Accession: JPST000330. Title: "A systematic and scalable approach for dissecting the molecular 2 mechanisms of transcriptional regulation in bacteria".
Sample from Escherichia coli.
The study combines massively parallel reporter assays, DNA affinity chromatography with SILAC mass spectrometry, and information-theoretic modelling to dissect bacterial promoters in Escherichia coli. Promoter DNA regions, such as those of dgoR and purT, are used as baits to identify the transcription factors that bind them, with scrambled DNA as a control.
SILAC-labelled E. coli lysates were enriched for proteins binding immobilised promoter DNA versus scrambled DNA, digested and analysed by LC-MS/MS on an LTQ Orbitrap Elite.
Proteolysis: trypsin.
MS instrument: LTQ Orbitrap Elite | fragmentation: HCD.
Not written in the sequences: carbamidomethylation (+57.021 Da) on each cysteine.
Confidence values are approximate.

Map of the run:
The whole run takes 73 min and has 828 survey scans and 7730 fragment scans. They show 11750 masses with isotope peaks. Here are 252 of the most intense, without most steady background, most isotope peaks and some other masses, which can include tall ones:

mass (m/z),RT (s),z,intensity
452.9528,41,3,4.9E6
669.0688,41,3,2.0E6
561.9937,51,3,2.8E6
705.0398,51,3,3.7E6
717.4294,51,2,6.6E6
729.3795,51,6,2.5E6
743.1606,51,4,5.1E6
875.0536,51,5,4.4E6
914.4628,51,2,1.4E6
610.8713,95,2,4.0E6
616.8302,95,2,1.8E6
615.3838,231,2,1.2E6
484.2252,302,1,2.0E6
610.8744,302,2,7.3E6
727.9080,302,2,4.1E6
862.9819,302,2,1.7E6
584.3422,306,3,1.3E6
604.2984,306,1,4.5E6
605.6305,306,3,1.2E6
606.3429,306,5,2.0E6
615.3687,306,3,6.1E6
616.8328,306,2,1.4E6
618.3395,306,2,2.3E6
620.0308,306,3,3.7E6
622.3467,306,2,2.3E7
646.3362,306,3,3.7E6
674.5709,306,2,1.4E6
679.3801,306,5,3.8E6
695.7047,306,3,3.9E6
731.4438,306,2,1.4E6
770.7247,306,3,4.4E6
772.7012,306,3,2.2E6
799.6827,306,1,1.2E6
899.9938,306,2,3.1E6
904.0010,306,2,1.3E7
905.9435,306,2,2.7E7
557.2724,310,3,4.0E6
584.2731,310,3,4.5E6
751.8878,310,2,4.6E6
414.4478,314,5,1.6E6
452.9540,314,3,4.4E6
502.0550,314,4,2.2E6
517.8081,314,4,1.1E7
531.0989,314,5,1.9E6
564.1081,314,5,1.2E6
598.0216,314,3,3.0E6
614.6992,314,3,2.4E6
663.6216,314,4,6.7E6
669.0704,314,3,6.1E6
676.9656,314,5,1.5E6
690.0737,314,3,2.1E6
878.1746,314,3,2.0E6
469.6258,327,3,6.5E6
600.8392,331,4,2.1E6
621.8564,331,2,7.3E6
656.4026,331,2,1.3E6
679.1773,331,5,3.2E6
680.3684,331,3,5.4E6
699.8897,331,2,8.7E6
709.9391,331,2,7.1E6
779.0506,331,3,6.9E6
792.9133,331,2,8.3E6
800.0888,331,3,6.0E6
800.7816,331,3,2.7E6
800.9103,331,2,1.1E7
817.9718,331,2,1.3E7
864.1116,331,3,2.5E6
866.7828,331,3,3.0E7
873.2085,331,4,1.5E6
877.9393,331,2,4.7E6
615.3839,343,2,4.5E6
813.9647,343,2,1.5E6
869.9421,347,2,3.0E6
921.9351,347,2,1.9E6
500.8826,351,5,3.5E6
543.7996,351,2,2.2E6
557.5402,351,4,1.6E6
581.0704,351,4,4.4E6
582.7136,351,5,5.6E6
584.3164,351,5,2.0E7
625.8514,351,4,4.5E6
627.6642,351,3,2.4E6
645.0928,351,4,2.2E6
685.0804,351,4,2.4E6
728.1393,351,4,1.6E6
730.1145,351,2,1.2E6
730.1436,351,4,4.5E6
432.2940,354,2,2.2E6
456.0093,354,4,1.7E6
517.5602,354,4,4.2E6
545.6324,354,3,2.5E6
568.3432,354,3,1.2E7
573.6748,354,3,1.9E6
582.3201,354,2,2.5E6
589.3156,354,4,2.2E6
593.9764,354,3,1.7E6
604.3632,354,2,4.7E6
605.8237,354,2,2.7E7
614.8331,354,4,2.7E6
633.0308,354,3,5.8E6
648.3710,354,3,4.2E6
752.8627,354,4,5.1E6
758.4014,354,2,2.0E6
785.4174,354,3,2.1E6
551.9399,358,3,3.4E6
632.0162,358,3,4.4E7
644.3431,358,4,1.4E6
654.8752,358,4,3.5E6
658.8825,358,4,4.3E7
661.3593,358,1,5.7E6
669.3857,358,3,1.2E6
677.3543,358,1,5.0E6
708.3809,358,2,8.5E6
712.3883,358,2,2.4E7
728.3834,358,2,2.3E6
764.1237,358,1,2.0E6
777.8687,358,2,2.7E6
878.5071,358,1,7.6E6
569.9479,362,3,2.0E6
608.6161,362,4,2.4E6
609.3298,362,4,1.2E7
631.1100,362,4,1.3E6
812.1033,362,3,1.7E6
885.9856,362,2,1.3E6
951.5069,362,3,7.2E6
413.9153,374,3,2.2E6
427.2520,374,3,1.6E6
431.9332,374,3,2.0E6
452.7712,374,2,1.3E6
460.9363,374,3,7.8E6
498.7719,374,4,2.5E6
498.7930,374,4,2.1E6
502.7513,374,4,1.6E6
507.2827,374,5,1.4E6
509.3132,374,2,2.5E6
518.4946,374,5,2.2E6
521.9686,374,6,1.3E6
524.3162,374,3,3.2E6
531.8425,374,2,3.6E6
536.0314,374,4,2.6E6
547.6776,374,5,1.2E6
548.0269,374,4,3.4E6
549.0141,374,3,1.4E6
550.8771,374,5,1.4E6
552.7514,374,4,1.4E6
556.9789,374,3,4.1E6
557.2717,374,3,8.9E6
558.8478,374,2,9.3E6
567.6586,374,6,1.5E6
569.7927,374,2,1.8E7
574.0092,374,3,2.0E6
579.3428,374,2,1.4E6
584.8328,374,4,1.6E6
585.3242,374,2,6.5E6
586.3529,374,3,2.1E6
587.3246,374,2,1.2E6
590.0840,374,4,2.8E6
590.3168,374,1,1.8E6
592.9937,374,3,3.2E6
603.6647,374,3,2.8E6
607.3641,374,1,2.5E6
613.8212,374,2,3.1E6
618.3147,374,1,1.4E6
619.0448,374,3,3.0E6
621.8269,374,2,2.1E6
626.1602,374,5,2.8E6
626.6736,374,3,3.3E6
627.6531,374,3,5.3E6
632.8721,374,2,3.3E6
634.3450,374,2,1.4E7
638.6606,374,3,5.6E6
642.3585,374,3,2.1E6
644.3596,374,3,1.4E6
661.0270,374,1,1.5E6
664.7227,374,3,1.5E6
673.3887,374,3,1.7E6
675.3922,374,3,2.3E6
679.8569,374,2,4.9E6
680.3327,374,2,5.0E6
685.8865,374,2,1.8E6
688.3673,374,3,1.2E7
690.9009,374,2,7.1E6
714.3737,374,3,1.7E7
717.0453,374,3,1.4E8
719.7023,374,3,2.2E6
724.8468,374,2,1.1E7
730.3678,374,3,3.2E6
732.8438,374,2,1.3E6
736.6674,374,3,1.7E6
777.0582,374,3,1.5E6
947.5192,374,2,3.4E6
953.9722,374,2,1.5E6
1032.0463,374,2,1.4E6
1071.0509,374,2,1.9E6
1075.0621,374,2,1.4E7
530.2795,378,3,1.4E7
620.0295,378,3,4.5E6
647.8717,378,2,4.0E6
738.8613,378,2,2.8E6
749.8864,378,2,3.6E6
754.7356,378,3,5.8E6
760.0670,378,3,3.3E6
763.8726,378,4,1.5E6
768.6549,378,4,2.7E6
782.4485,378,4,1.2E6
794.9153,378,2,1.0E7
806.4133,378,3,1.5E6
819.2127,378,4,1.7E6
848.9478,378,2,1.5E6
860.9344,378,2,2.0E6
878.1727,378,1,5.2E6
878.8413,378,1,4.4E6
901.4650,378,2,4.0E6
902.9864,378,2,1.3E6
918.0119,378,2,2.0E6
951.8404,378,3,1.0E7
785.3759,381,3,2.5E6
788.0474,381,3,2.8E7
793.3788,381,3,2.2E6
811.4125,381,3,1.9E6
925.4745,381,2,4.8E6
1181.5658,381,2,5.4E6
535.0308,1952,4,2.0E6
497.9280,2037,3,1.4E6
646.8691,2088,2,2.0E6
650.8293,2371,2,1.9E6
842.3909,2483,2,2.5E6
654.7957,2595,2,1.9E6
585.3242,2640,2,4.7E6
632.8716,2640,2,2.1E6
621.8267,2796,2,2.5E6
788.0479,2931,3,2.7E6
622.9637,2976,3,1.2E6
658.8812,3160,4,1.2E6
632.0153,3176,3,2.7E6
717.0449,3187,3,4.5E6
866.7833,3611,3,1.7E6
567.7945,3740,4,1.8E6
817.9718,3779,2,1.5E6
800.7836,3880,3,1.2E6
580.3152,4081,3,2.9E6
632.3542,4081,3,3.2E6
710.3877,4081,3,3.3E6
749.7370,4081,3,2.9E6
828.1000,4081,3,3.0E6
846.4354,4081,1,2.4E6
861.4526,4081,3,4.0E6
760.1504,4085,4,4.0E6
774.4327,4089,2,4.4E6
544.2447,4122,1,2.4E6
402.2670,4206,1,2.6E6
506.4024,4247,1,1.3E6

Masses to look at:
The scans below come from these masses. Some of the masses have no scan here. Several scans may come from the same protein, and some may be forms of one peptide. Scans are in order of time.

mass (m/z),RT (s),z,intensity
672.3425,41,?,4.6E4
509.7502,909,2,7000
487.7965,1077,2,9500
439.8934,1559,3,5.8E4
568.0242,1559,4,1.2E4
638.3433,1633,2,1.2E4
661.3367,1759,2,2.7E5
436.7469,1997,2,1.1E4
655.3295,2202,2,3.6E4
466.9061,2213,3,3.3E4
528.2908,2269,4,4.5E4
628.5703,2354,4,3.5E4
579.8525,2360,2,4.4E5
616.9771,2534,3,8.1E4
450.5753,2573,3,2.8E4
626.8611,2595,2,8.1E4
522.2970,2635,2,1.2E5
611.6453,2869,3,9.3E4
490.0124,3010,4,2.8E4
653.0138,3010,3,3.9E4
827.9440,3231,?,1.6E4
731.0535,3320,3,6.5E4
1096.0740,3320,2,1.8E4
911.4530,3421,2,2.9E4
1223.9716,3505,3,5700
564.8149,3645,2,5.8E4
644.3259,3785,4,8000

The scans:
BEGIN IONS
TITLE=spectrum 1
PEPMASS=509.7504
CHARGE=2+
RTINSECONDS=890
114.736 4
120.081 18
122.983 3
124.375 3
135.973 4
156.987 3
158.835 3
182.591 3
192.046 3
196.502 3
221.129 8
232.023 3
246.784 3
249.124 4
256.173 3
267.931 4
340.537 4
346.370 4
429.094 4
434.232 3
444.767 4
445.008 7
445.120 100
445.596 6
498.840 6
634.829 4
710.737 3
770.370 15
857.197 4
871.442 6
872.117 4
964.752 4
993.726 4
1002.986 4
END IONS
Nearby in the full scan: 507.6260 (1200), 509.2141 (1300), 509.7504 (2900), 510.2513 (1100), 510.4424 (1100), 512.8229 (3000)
Peaks accounted for: {"immonium F": 120.08, "y(7)": 770.37, "a(2)": 221.13, "y(8)": 871.44, "b(2)": 249.12, "y(2)": 256.17}
Likeliest peptide: FTDVNGETK(+8.01) (prob. 0.25)

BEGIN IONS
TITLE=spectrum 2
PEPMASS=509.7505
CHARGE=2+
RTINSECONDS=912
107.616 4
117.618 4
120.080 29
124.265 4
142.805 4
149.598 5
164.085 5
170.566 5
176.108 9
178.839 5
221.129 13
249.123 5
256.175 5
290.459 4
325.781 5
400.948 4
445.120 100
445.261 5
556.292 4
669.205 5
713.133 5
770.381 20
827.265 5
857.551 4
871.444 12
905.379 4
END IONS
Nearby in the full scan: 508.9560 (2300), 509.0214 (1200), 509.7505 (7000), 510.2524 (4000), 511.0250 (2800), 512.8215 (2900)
Peaks accounted for: {"immonium F": 120.08, "y(7)": 770.38, "a(2)": 221.13, "y(2)": 256.18, "b(2)": 249.12, "y(5)": 556.29}
Likeliest peptide: FTDVNGETK(+8.01) (prob. 0.50)

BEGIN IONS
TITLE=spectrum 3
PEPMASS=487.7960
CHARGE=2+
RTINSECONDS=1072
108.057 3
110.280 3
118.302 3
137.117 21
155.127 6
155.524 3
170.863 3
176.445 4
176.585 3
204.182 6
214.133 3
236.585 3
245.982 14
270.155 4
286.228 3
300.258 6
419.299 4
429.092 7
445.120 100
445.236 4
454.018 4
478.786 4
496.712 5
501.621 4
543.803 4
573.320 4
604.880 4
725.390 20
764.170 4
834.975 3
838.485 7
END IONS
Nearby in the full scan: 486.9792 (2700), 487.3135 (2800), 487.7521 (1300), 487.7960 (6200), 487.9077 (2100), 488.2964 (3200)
Peaks accounted for: {"y(1)-H2O": 137.12, "y(7)": 725.39, "y(8)": 838.49, "y(1)": 155.13, "parent-H2O++": 478.79, "y(2)": 270.16}
Likeliest peptide: K(+8.01)IEAALADK(+8.01) (prob. 0.99)

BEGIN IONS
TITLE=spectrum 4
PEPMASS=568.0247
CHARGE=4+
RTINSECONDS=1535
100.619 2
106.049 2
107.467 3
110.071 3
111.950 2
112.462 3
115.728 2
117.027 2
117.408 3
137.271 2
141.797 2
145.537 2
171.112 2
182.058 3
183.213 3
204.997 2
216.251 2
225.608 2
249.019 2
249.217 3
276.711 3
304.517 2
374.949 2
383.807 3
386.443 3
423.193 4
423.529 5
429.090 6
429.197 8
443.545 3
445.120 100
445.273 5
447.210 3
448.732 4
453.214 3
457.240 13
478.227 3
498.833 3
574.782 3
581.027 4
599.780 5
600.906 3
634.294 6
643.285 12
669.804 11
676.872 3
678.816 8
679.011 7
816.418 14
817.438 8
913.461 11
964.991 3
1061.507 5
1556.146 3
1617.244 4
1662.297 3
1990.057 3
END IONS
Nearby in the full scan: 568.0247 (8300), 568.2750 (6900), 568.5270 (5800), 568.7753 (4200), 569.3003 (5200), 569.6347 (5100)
Peaks accounted for: {"y(7)": 816.42, "y(8)++": 457.24, "b(11)++": 643.29, "b(12)-H2O++": 669.80, "y(8)": 913.46, "b(12)++": 678.82, "b(11)+++": 429.20, "b(18)+++": 679.01, "b(11)-H2O++": 634.29, "b(10)++": 599.78, "y(8)-NH3++": 448.73, "immonium H": 110.07, "y(1)": 106.05}
Likeliest peptide: RFAEADAHYHSAPPSRLQES (prob. 0.90)

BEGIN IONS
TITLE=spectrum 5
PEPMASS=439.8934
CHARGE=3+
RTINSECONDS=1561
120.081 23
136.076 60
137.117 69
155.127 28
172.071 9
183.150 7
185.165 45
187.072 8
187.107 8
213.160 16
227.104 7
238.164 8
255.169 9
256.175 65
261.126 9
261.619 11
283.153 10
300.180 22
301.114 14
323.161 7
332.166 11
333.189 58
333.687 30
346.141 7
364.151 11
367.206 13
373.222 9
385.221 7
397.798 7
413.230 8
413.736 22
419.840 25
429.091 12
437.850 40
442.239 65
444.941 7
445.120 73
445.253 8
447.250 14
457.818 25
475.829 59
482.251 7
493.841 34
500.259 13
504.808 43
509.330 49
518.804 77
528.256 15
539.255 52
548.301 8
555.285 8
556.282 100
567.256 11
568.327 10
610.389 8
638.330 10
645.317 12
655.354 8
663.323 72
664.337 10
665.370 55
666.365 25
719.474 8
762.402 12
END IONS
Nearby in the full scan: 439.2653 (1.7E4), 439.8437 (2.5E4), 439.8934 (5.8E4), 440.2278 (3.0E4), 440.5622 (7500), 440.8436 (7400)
Peaks accounted for: {"y(5)": 556.28, "b(5)": 663.32, "y(1)-H2O": 137.12, "y(4)": 442.24, "y(2)": 256.18, "immonium Y": 136.08, "y(5)-NH3": 539.26, "y(1)": 155.13, "immonium F": 120.08, "b(2)": 300.18, "b(3)": 447.25, "NGE internal": 301.11, "K(+8.01)FTD internal": 500.26, "y(3)-H2O": 367.21, "b(6)": 762.40, "b(5)-H2O": 645.32, "b(5)++": 332.17, "FTD internal": 364.15, "y(6)-NH3": 638.33, "b(2)-NH3": 283.15, "y(6)": 655.35, "y(2)-H2O": 238.16, "b(4)": 548.30, "b(5)-H2O++": 323.16, "FTD-H2O internal": 346.14, "y(3)": 385.22}
Likeliest peptide: YK(+8.01)FTDVNGETK(+8.01) (prob. 0.99)

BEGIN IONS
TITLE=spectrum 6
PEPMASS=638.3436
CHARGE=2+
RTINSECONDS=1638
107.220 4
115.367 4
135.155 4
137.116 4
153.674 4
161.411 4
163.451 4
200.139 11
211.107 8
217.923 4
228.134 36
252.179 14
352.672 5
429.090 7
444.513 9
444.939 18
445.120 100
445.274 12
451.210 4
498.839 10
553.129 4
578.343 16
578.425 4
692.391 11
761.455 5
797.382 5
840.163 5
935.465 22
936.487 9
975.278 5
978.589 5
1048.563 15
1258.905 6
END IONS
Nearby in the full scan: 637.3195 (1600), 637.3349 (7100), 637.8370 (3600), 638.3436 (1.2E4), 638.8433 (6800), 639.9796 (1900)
Peaks accounted for: {"b(2)": 228.13, "y(9)": 935.47, "y(6)": 578.34, "y(10)": 1048.56, "y(2)": 252.18, "a(2)": 200.14, "y(7)": 692.39, "b(2)-NH3": 211.11, "y(1)-H2O": 137.12}
Likeliest peptide: LNIDQNPGTAPK(+8.01) (prob. 0.90)

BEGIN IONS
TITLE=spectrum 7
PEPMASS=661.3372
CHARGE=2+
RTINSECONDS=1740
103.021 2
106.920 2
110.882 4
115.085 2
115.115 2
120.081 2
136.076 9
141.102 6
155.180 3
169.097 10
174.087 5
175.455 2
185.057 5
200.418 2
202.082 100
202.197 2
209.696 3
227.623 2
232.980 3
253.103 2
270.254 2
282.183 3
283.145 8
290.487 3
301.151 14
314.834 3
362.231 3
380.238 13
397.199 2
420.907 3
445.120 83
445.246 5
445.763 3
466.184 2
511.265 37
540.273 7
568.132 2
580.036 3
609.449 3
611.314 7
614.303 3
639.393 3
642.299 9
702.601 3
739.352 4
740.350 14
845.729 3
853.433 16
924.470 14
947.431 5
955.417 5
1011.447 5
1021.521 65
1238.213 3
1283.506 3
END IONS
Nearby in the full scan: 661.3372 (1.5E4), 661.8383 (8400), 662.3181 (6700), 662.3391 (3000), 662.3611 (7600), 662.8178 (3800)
Peaks accounted for: {"b(2)": 202.08, "y(9)": 1021.52, "y(9)++": 511.27, "y(7)": 853.43, "y(8)": 924.47, "b(3)": 301.15, "y(6)": 740.35, "y(3)": 380.24, "PA internal": 169.10, "y(4)": 540.27, "PA-CO internal": 141.10, "a(2)": 174.09, "b(2)-NH3": 185.06, "PAL internal": 282.18, "y(3)-H2O": 362.23}
Likeliest peptide: SNVPALEACPQK(+8.01) (prob. 0.99)

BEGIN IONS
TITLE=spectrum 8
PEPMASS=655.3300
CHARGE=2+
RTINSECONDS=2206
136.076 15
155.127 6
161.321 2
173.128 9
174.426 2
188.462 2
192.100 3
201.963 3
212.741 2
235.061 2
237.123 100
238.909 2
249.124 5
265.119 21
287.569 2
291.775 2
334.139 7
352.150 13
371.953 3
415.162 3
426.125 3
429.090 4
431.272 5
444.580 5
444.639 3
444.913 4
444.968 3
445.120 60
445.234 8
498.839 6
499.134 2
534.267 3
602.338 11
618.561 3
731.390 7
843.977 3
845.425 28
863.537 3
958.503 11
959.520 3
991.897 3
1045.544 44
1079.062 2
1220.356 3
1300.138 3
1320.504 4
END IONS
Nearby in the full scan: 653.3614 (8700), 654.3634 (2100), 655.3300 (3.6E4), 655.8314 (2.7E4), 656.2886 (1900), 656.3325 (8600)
Peaks accounted for: {"a(2)": 237.12, "y(9)": 1045.54, "y(7)": 845.43, "b(2)": 265.12, "immonium Y": 136.08, "b(3)": 352.15, "y(5)": 602.34, "y(8)": 958.50, "b(3)-H2O": 334.14, "y(6)": 731.39, "y(1)": 155.13, "y(3)": 431.27}
Likeliest peptide: TYSINEGNYIK(+8.01) (prob. 0.99)

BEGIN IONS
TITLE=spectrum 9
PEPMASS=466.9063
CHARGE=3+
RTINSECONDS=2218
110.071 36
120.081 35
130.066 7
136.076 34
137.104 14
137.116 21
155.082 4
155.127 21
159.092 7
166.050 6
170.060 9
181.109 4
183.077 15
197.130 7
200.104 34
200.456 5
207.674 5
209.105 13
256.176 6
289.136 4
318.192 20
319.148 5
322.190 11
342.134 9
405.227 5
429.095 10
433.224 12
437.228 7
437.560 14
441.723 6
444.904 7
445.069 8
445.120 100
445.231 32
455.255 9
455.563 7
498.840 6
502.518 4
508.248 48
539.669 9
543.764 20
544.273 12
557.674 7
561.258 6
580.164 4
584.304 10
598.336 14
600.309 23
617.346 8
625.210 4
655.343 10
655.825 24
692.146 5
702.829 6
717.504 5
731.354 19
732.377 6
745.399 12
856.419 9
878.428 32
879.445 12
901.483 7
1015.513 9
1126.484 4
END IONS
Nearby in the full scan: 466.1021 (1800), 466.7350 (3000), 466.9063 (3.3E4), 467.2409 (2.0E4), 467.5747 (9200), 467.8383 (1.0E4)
Peaks accounted for: {"y(7)++": 508.25, "immonium H": 110.07, "immonium F": 120.08, "b(2)": 200.10, "immonium Y": 136.08, "y(6)": 878.43, "y(10)-NH3++": 655.83, "y(9)++": 600.31, "y(1)-H2O": 137.12, "y(1)": 155.13, "y(8)++": 543.76, "y(2)": 318.19, "y(5)": 731.35, "b(2)-NH3": 183.08, "AH internal": 209.11, "IAH internal": 322.19, "y(3)": 455.26, "AH-CO internal": 181.11}
Likeliest peptide: AQIAHFFEHYK(+8.01) (prob. 0.99)

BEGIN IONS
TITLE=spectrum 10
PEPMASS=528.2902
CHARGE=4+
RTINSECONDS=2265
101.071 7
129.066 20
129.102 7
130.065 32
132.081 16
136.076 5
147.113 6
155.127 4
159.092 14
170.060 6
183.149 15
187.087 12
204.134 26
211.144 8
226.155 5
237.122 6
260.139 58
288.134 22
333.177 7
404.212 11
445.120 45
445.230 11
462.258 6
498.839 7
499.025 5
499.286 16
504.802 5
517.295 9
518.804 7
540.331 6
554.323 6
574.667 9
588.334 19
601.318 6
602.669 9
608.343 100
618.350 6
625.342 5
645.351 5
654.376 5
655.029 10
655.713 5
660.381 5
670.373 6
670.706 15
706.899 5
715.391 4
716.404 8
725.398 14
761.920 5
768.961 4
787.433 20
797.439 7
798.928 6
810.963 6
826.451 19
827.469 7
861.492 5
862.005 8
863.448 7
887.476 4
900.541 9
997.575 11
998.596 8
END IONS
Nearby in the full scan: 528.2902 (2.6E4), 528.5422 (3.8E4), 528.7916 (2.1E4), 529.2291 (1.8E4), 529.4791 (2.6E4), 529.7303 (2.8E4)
Peaks accounted for: {"y(18)+++": 608.34, "a(2)": 260.14, "y(2)": 204.13, "b(2)": 288.13, "y(8)": 787.43, "y(6)": 588.33, "y(10)++": 499.29, "PI-CO internal": 183.15, "immonium W": 159.09, "y(4)": 404.21, "y(10)": 997.58, "y(5)": 517.30, "y(17)+++": 574.67, "PI internal": 211.14, "y(7)": 716.40, "y(1)-H2O": 129.10, "immonium Q": 101.07, "b(15)++": 797.44, "y(3)": 333.18, "y(1)": 147.11, "y(11)-H2O++": 554.32, "y(19)+++": 670.37, "b(14)++": 761.92, "y(17)++": 861.49, "PK internal": 226.16, "y(15)++": 768.96}
Likeliest peptide: TWTGQGRTPKPIAQALAEGK (prob. 0.99)

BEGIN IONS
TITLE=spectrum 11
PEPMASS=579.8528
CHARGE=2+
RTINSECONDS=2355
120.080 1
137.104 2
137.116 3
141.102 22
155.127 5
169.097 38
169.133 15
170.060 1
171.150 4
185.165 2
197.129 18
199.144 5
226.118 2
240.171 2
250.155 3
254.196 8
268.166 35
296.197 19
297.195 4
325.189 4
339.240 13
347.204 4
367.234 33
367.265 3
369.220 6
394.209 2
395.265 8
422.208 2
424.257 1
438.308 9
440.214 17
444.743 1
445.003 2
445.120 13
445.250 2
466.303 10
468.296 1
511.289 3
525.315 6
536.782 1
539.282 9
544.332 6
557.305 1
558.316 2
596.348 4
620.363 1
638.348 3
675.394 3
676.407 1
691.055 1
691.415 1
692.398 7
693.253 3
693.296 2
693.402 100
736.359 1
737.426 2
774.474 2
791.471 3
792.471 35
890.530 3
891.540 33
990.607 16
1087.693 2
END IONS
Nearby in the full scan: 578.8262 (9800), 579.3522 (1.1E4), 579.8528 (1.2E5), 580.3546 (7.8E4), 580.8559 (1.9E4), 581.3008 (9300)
Peaks accounted for: {"y(7)": 693.40, "b(2)": 169.10, "y(8)": 792.47, "b(3)": 268.17, "y(9)": 891.54, "b(4)": 367.23, "a(2)": 141.10, "PVV internal": 296.20, "PV internal": 197.13, "PAGVD internal": 440.21, "y(10)": 990.61, "PV-CO internal": 169.13, "a(4)": 339.24, "b(5)": 466.30, "a(5)": 438.31, "PAGVDV internal": 539.28, "PVVV internal": 395.27, "y(2)": 254.20, "y(5)": 525.32, "y(11)++": 544.33, "y(3)": 369.22, "VV internal": 199.14, "y(1)": 155.13, "VPAG internal": 325.19, "y(7)++": 347.20, "y(6)": 596.35, "VV-CO internal": 171.15, "y(1)-H2O": 137.12, "y(7)-H2O": 675.39, "b(3)-H2O": 250.16, "a(3)": 240.17, "PAG internal": 226.12, "y(4)": 468.30, "b(8)": 691.42}
Likeliest peptide: APVVVPAGVDVK(+8.01) (prob. 0.99)

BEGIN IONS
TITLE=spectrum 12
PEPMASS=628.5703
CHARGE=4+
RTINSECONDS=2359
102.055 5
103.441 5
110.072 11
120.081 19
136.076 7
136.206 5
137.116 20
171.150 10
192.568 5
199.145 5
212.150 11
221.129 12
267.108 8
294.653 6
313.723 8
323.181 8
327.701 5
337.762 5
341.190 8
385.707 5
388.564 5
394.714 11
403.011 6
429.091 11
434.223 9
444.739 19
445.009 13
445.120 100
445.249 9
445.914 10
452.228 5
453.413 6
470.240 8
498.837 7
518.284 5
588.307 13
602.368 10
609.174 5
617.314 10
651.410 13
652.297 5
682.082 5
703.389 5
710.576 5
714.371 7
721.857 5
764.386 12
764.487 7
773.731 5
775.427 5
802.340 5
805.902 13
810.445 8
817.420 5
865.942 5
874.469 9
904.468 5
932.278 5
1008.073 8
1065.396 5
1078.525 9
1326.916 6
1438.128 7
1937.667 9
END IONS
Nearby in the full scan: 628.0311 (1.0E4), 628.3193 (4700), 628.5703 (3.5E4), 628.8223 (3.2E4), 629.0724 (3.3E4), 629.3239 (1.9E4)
Peaks accounted for: {"immonium F": 120.08, "b(5)": 588.31, "y(14)++": 805.90, "y(6)": 764.39, "y(2)": 212.15, "immonium H": 110.07, "b(7)++": 394.71, "y(5)": 617.31, "y(9)": 1078.53, "b(4)-NH3": 434.22, "b(16)++": 874.47, "y(3)": 341.19, "b(3)": 323.18, "y(4)": 470.24, "b(5)++": 294.65, "b(16)-NH3++": 865.94, "immonium E": 102.06, "b(7)-H2O++": 385.71, "y(12)++": 721.86, "y(16)-NH3++": 904.47, "y(4)-H2O": 452.23}
Likeliest peptide: GK(+8.01)EQHVTIPAHQVNAEFFEEGK(+8.01) (prob. 0.90)

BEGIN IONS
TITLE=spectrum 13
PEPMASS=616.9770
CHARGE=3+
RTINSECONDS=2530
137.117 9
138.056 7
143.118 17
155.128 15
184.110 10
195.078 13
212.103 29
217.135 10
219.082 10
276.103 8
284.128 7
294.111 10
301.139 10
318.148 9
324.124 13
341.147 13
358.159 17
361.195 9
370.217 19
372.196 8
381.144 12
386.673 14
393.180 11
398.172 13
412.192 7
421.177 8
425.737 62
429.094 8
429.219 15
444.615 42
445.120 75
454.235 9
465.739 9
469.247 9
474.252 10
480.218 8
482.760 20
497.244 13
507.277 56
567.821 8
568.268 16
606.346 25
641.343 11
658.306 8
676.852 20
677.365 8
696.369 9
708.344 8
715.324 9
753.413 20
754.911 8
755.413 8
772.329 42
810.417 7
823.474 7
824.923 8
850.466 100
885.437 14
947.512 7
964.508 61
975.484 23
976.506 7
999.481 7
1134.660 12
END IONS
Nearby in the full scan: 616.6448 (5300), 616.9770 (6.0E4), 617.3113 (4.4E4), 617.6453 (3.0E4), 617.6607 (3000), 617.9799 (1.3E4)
Peaks accounted for: {"y(8)": 850.47, "y(8)++": 425.74, "y(9)": 964.51, "y(5)": 507.28, "b(8)": 772.33, "b(2)": 212.10, "y(6)": 606.35, "y(13)++": 676.85, "y(9)++": 482.76, "y(7)": 753.41, "y(4)": 370.22, "b(6)": 568.27, "y(1)": 155.13, "b(2)-NH3": 195.08, "b(3)": 341.15, "b(5)": 497.24, "b(4)": 398.17, "b(3)-NH3": 324.12, "b(4)-NH3": 381.14, "a(2)": 184.11, "AM(+15.99) internal": 219.08, "y(9)-NH3++": 474.25, "VAM(+15.99) internal": 318.15, "y(1)-H2O": 137.12, "AM(+15.99)G internal": 276.10, "y(11)++": 567.82, "b(5)-NH3": 480.22, "y(16)-H2O++": 810.42}
Likeliest peptide: NPEGVAM(+15.99)GINPFVHGSAK(+8.01) (prob. 0.98)

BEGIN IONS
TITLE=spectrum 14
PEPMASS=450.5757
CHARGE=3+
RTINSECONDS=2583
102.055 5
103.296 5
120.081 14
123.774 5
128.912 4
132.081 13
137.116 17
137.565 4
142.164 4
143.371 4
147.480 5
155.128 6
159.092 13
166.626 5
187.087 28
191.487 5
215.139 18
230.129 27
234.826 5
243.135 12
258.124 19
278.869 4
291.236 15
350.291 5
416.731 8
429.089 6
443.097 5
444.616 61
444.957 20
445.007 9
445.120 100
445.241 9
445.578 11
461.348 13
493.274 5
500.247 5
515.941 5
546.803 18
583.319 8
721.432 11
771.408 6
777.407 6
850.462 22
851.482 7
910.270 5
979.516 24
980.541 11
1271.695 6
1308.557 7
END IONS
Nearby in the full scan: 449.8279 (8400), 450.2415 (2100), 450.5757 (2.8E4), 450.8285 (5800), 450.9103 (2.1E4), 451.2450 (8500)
Peaks accounted for: {"a(2)": 230.13, "y(8)": 979.52, "y(7)": 850.46, "b(2)": 258.12, "y(9)++": 546.80, "y(1)-H2O": 137.12, "y(2)": 291.24, "y(4)": 461.35, "immonium W": 159.09, "y(6)": 721.43, "y(7)-H2O++": 416.73, "y(1)": 155.13, "b(4)": 500.25, "immonium E": 102.06}
Likeliest peptide: AWLEEEMGIK(+8.01)K(+8.01) (prob. 0.99)

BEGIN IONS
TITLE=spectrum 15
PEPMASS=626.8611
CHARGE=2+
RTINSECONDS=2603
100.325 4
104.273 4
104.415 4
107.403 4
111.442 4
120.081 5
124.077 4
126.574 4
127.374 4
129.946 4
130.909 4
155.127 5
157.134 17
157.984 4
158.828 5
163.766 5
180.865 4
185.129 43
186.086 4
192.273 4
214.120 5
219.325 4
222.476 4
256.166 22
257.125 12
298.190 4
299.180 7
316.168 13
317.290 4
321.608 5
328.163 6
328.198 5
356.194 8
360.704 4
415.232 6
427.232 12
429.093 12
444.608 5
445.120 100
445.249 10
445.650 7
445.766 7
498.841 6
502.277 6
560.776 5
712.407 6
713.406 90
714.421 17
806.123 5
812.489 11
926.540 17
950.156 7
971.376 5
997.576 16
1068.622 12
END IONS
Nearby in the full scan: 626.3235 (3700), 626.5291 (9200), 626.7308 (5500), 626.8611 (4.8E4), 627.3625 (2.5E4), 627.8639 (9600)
Peaks accounted for: {"y(7)": 713.41, "b(2)": 185.13, "b(3)": 256.17, "a(2)": 157.13, "PAF internal": 316.17, "AAN internal": 257.13, "y(8)": 812.49, "AANV internal": 356.19, "y(3)": 299.18, "VPAF internal": 415.23, "AAAN internal": 328.16, "immonium F": 120.08, "y(1)": 155.13, "AAA internal": 214.12}
Likeliest peptide: IAAANVPAFVSGK(+8.01) (prob. 0.99)

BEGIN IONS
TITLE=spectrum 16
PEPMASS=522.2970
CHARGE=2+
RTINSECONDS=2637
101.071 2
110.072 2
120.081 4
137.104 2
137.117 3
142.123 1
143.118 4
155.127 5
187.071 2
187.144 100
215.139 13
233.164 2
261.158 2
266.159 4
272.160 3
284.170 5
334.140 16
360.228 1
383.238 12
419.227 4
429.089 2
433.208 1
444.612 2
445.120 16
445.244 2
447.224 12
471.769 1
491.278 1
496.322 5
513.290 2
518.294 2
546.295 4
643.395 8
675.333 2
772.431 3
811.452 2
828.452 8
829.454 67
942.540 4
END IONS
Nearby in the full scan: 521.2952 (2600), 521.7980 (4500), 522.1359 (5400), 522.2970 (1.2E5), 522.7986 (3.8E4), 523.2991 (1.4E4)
Peaks accounted for: {"a(2)": 187.14, "y(7)": 829.45, "GEF internal": 334.14, "b(2)": 215.14, "LGEF internal": 447.22, "y(3)": 383.24, "y(5)": 643.40, "y(2)": 284.17, "y(1)": 155.13, "y(4)": 496.32, "immonium F": 120.08, "y(8)": 942.54, "y(2)-H2O": 266.16, "b(3)": 272.16, "y(6)": 772.43, "y(1)-H2O": 137.12, "y(7)-H2O": 811.45, "GE internal": 187.07, "FI internal": 261.16, "FI-CO internal": 233.16, "parent-H2O++": 513.29, "y(8)++": 471.77, "FIV internal": 360.23}
Likeliest peptide: TLGEFIVEK(+8.01) (prob. 0.99)

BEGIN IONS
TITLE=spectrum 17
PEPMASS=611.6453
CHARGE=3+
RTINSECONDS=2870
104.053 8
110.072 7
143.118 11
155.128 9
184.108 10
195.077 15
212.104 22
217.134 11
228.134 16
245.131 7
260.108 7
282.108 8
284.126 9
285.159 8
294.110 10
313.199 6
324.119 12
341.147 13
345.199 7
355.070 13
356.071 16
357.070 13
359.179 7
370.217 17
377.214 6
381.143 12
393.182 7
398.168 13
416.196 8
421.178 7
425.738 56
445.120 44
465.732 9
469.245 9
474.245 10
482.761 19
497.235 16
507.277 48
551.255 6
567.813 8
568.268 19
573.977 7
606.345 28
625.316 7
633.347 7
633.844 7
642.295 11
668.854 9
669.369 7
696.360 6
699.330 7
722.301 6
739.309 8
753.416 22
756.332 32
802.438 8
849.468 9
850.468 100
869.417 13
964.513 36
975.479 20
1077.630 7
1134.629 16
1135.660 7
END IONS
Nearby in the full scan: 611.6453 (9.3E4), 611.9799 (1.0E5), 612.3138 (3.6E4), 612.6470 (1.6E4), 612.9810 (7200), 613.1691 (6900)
Relative to scan 13, this peptide measures about 16.00 Da lighter. Recurring here: that scan's y(5), y(6), y(7), y(8), y(8)++, y(9), y(9)++ and y(11)++. Shifted by that mass, divided by the ion's charge: that scan's b(8) to 756.33, y(13)++ to 668.85.
Peaks accounted for: {"y(8)": 850.47, "y(8)++": 425.74, "y(5)": 507.28, "y(9)": 964.51, "b(8)": 756.33, "y(6)": 606.35, "y(7)": 753.42, "b(2)": 212.10, "b(6)": 568.27, "y(9)++": 482.76, "y(4)": 370.22, "b(5)": 497.24, "IN internal": 228.13, "y(11)": 1134.63, "b(2)-NH3": 195.08, "b(3)": 341.15, "b(4)": 398.17, "b(9)": 869.42, "b(4)-NH3": 381.14, "b(3)-NH3": 324.12, "PF-CO internal": 217.13, "a(2)": 184.11, "y(9)-NH3++": 474.25, "y(13)++": 668.85, "a(5)": 469.25, "PEG internal": 284.13, "y(1)": 155.13, "immonium M": 104.05, "MGIN internal": 416.20, "b(8)-NH3": 739.31, "y(11)++": 567.81, "GIN internal": 285.16, "AMG internal": 260.11, "PFVHGS internal": 625.32, "GVAM internal": 359.18, "immonium H": 110.07, "PF internal": 245.13, "b(6)-NH3": 551.26, "y(7)++": 377.21, "y(3)": 313.20}
Likeliest peptide: NPEGVAMGINPFVHGSAK(+8.01) (prob. 0.98)

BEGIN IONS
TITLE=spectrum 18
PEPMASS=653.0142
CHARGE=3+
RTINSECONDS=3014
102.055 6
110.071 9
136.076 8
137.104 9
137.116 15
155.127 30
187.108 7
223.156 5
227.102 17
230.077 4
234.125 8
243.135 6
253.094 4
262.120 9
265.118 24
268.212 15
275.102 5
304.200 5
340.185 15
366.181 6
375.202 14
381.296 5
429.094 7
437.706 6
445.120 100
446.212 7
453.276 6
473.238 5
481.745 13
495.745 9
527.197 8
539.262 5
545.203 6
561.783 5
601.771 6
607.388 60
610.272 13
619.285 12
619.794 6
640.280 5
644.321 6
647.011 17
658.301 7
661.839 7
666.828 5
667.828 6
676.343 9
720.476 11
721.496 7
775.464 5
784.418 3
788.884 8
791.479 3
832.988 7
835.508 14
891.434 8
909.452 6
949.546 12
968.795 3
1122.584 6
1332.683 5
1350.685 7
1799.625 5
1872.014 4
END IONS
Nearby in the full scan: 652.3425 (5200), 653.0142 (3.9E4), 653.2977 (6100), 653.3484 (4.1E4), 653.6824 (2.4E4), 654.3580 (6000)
Peaks accounted for: {"y(5)": 607.39, "y(1)": 155.13, "a(2)": 265.12, "PE internal": 227.10, "parent-H2O+++": 647.01, "y(1)-H2O": 137.12, "LPE internal": 340.19, "y(2)": 268.21, "y(7)": 835.51, "b(10)-H2O++": 610.27, "y(8)": 949.55, "b(10)++": 619.29, "y(6)": 720.48, "b(8)-H2O++": 495.75, "immonium H": 110.07, "b(4)-H2O": 527.20, "immonium Y": 136.08, "b(13)++": 788.88, "b(7)-H2O++": 446.21, "LPEL internal": 453.28, "EL internal": 243.14, "a(1)": 102.06, "DHI internal": 366.18, "b(4)": 545.20, "b(5)-H2O": 640.28, "y(3)": 381.30, "b(2)-H2O": 275.10, "y(13)++": 775.46, "b(11)-H2O++": 666.83, "y(5)++": 304.20, "DH internal": 253.09, "ND internal": 230.08}
Likeliest peptide: EYDHIK(+8.01)DVNDLPELLK(+8.01) (prob. 0.99)

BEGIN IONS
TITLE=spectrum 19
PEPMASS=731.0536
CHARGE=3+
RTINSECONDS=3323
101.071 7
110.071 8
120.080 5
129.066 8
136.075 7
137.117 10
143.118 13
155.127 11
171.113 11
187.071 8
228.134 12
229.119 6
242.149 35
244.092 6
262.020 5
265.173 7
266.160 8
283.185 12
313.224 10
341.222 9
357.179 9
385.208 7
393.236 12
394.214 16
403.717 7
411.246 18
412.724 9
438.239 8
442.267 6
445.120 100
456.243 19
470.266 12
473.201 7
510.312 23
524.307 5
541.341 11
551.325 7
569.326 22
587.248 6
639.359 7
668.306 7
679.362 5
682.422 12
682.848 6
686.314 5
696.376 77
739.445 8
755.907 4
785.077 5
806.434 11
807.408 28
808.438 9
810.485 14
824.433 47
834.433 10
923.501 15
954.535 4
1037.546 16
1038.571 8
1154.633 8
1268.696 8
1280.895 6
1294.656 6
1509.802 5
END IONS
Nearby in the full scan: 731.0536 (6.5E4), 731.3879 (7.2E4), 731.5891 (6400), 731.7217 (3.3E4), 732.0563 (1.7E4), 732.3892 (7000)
Peaks accounted for: {"y(6)": 696.38, "y(7)": 824.43, "b(3)": 242.15, "y(7)-NH3": 807.41, "y(4)": 510.31, "b(6)": 569.33, "b(5)": 456.24, "y(3)": 411.25, "y(3)-NH3": 394.21, "y(9)": 1037.55, "y(8)": 923.50, "b(9)": 810.49, "GL-CO internal": 143.12, "VQ internal": 228.13, "y(3)-H2O": 393.24, "y(2)": 283.19, "b(7)": 682.42, "GL internal": 171.11, "y(7)-H2O": 806.43, "y(1)": 155.13, "y(1)-H2O": 137.12, "a(4)": 313.22, "y(7)++": 412.72, "b(4)": 341.22, "EVQ internal": 357.18, "y(2)-NH3": 266.16, "b(5)-H2O": 438.24, "GE internal": 187.07, "b(2)": 129.07, "b(8)": 739.45, "y(5)": 639.36, "b(6)-H2O": 551.33, "a(2)": 101.07, "y(7)-H2O++": 403.72, "GLVD internal": 385.21, "EN internal": 244.09, "y(12)": 1294.66, "DI internal": 229.12, "y(6)-NH3": 679.36, "b(11)": 954.54}
Likeliest peptide: AGLVDILGASGAENVQGEVQQK(+8.01) (prob. 0.99)

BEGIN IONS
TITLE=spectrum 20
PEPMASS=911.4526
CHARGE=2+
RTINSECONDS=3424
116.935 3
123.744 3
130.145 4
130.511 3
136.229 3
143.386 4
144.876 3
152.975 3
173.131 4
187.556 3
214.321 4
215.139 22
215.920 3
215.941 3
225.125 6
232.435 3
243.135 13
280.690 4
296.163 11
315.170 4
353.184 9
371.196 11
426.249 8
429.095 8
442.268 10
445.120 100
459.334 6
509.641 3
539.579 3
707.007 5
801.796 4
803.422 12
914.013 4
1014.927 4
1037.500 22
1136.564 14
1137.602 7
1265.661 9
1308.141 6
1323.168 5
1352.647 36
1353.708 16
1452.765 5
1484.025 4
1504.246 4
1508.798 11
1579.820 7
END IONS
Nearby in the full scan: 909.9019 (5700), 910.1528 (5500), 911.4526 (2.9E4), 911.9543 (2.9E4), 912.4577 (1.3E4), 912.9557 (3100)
Peaks accounted for: {"y(12)": 1352.65, "a(2)": 215.14, "y(9)": 1037.50, "y(10)": 1136.56, "b(2)": 243.14, "b(4)": 371.20, "b(3)-H2O": 296.16, "b(4)-H2O": 353.18, "y(4)": 426.25, "b(2)-H2O": 225.13, "AGVS internal": 315.17}
Likeliest peptide: ELAGVSEVSFTEFAAEK(+8.01) (prob. 0.90)

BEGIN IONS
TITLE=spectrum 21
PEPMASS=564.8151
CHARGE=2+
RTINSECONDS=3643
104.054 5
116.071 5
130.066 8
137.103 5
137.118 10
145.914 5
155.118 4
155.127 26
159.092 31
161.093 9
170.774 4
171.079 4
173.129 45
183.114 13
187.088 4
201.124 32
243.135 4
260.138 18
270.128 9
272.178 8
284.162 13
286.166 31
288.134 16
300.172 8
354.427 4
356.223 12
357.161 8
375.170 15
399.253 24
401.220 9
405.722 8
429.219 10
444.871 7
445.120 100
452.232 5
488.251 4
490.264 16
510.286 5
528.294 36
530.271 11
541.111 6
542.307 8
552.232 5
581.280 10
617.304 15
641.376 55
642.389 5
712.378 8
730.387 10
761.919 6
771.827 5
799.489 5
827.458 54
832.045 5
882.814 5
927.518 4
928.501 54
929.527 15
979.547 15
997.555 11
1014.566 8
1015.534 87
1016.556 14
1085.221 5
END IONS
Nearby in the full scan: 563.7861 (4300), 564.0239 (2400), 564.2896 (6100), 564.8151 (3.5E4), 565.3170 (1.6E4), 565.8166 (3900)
Peaks accounted for: {"y(8)": 1015.53, "y(5)": 641.38, "y(7)": 928.50, "y(6)": 827.46, "a(2)": 173.13, "y(4)": 528.29, "b(2)": 201.12, "y(2)": 286.17, "immonium W": 159.09, "y(1)": 155.13, "y(3)": 399.25, "TW-CO internal": 260.14, "TW internal": 288.13, "STW internal": 375.17, "b(2)-H2O": 183.11, "b(3)-H2O": 284.16, "y(1)-H2O": 137.12, "b(6)": 730.39, "TWL internal": 401.22, "y(6)-NH3++": 405.72, "WL internal": 300.17, "WL-CO internal": 272.18, "b(6)-H2O": 712.38, "y(4)-H2O": 510.29, "immonium M": 104.05, "LE internal": 243.14, "b(4)": 488.25}
Likeliest peptide: ISTWLELMK(+8.01) (prob. 0.99)

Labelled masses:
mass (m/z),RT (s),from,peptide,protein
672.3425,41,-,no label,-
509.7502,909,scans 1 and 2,FTDVNGETK(+8.01) (uncertain),"stpA, if the peptide is right"
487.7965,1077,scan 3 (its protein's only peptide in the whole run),K(+8.01)IEAALADK(+8.01),frr (rests on one peptide)
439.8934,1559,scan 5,YK(+8.01)FTDVNGETK(+8.01),stpA
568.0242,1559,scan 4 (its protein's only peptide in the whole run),RFAEADAHYHSAPPSRLQES,putP (rests on one peptide)
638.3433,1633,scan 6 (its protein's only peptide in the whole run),LNIDQNPGTAPK(+8.01),trxA (rests on one peptide)
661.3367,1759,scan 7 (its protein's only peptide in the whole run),SNVPALEACPQK(+8.01),rpsL (rests on one peptide)
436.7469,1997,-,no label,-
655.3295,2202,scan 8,TYSINEGNYIK(+8.01),fbp
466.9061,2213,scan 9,AQIAHFFEHYK(+8.01),ppa
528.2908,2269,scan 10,TWTGQGRTPKPIAQALAEGK,stpA
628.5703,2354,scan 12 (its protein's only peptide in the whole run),GK(+8.01)EQHVTIPAHQVNAEFFEEGK(+8.01),glnA (rests on one peptide)
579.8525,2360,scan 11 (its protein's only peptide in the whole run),APVVVPAGVDVK(+8.01),rplF (rests on one peptide)
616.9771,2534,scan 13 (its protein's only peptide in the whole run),NPEGVAM(+15.99)GINPFVHGSAK(+8.01),cysD (rests on one peptide)
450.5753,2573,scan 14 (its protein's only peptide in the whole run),AWLEEEMGIK(+8.01)K(+8.01),galU (rests on one peptide)
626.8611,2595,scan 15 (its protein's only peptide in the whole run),IAAANVPAFVSGK(+8.01),hupA (rests on one peptide)
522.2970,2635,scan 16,TLGEFIVEK(+8.01),fbp
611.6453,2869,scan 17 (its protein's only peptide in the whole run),NPEGVAMGINPFVHGSAK(+8.01),cysD (rests on one peptide)
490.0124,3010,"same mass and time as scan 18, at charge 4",EYDHIK(+8.01)DVNDLPELLK(+8.01),ppa
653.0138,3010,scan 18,EYDHIK(+8.01)DVNDLPELLK(+8.01),ppa
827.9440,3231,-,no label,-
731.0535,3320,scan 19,AGLVDILGASGAENVQGEVQQK(+8.01),fbp
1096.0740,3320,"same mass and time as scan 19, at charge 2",AGLVDILGASGAENVQGEVQQK(+8.01),fbp
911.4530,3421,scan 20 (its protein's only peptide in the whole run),ELAGVSEVSFTEFAAEK(+8.01),yejK (rests on one peptide)
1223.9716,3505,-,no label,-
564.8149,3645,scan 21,ISTWLELMK(+8.01),stpA
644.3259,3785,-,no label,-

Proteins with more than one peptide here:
- Scans 5, 10 and 21: 3 peptides of DNA-binding protein StpA (stpA, P0ACG2). These scans cover residues 58-66 and 97-127 of its 134 residues. Scans 1 and 2 may belong here too.
- Scans 8, 16 and 19: 3 peptides of Fructose-1,6-bisphosphatase class 1 (fbp, Q8XCF0). These scans cover residues 3-11, 43-64 and 202-212 of its 332 residues.
- Scans 9 and 18: 2 peptides of Inorganic pyrophosphatase (ppa, P0A7B0). These scans cover residues 117-143 of its 176 residues.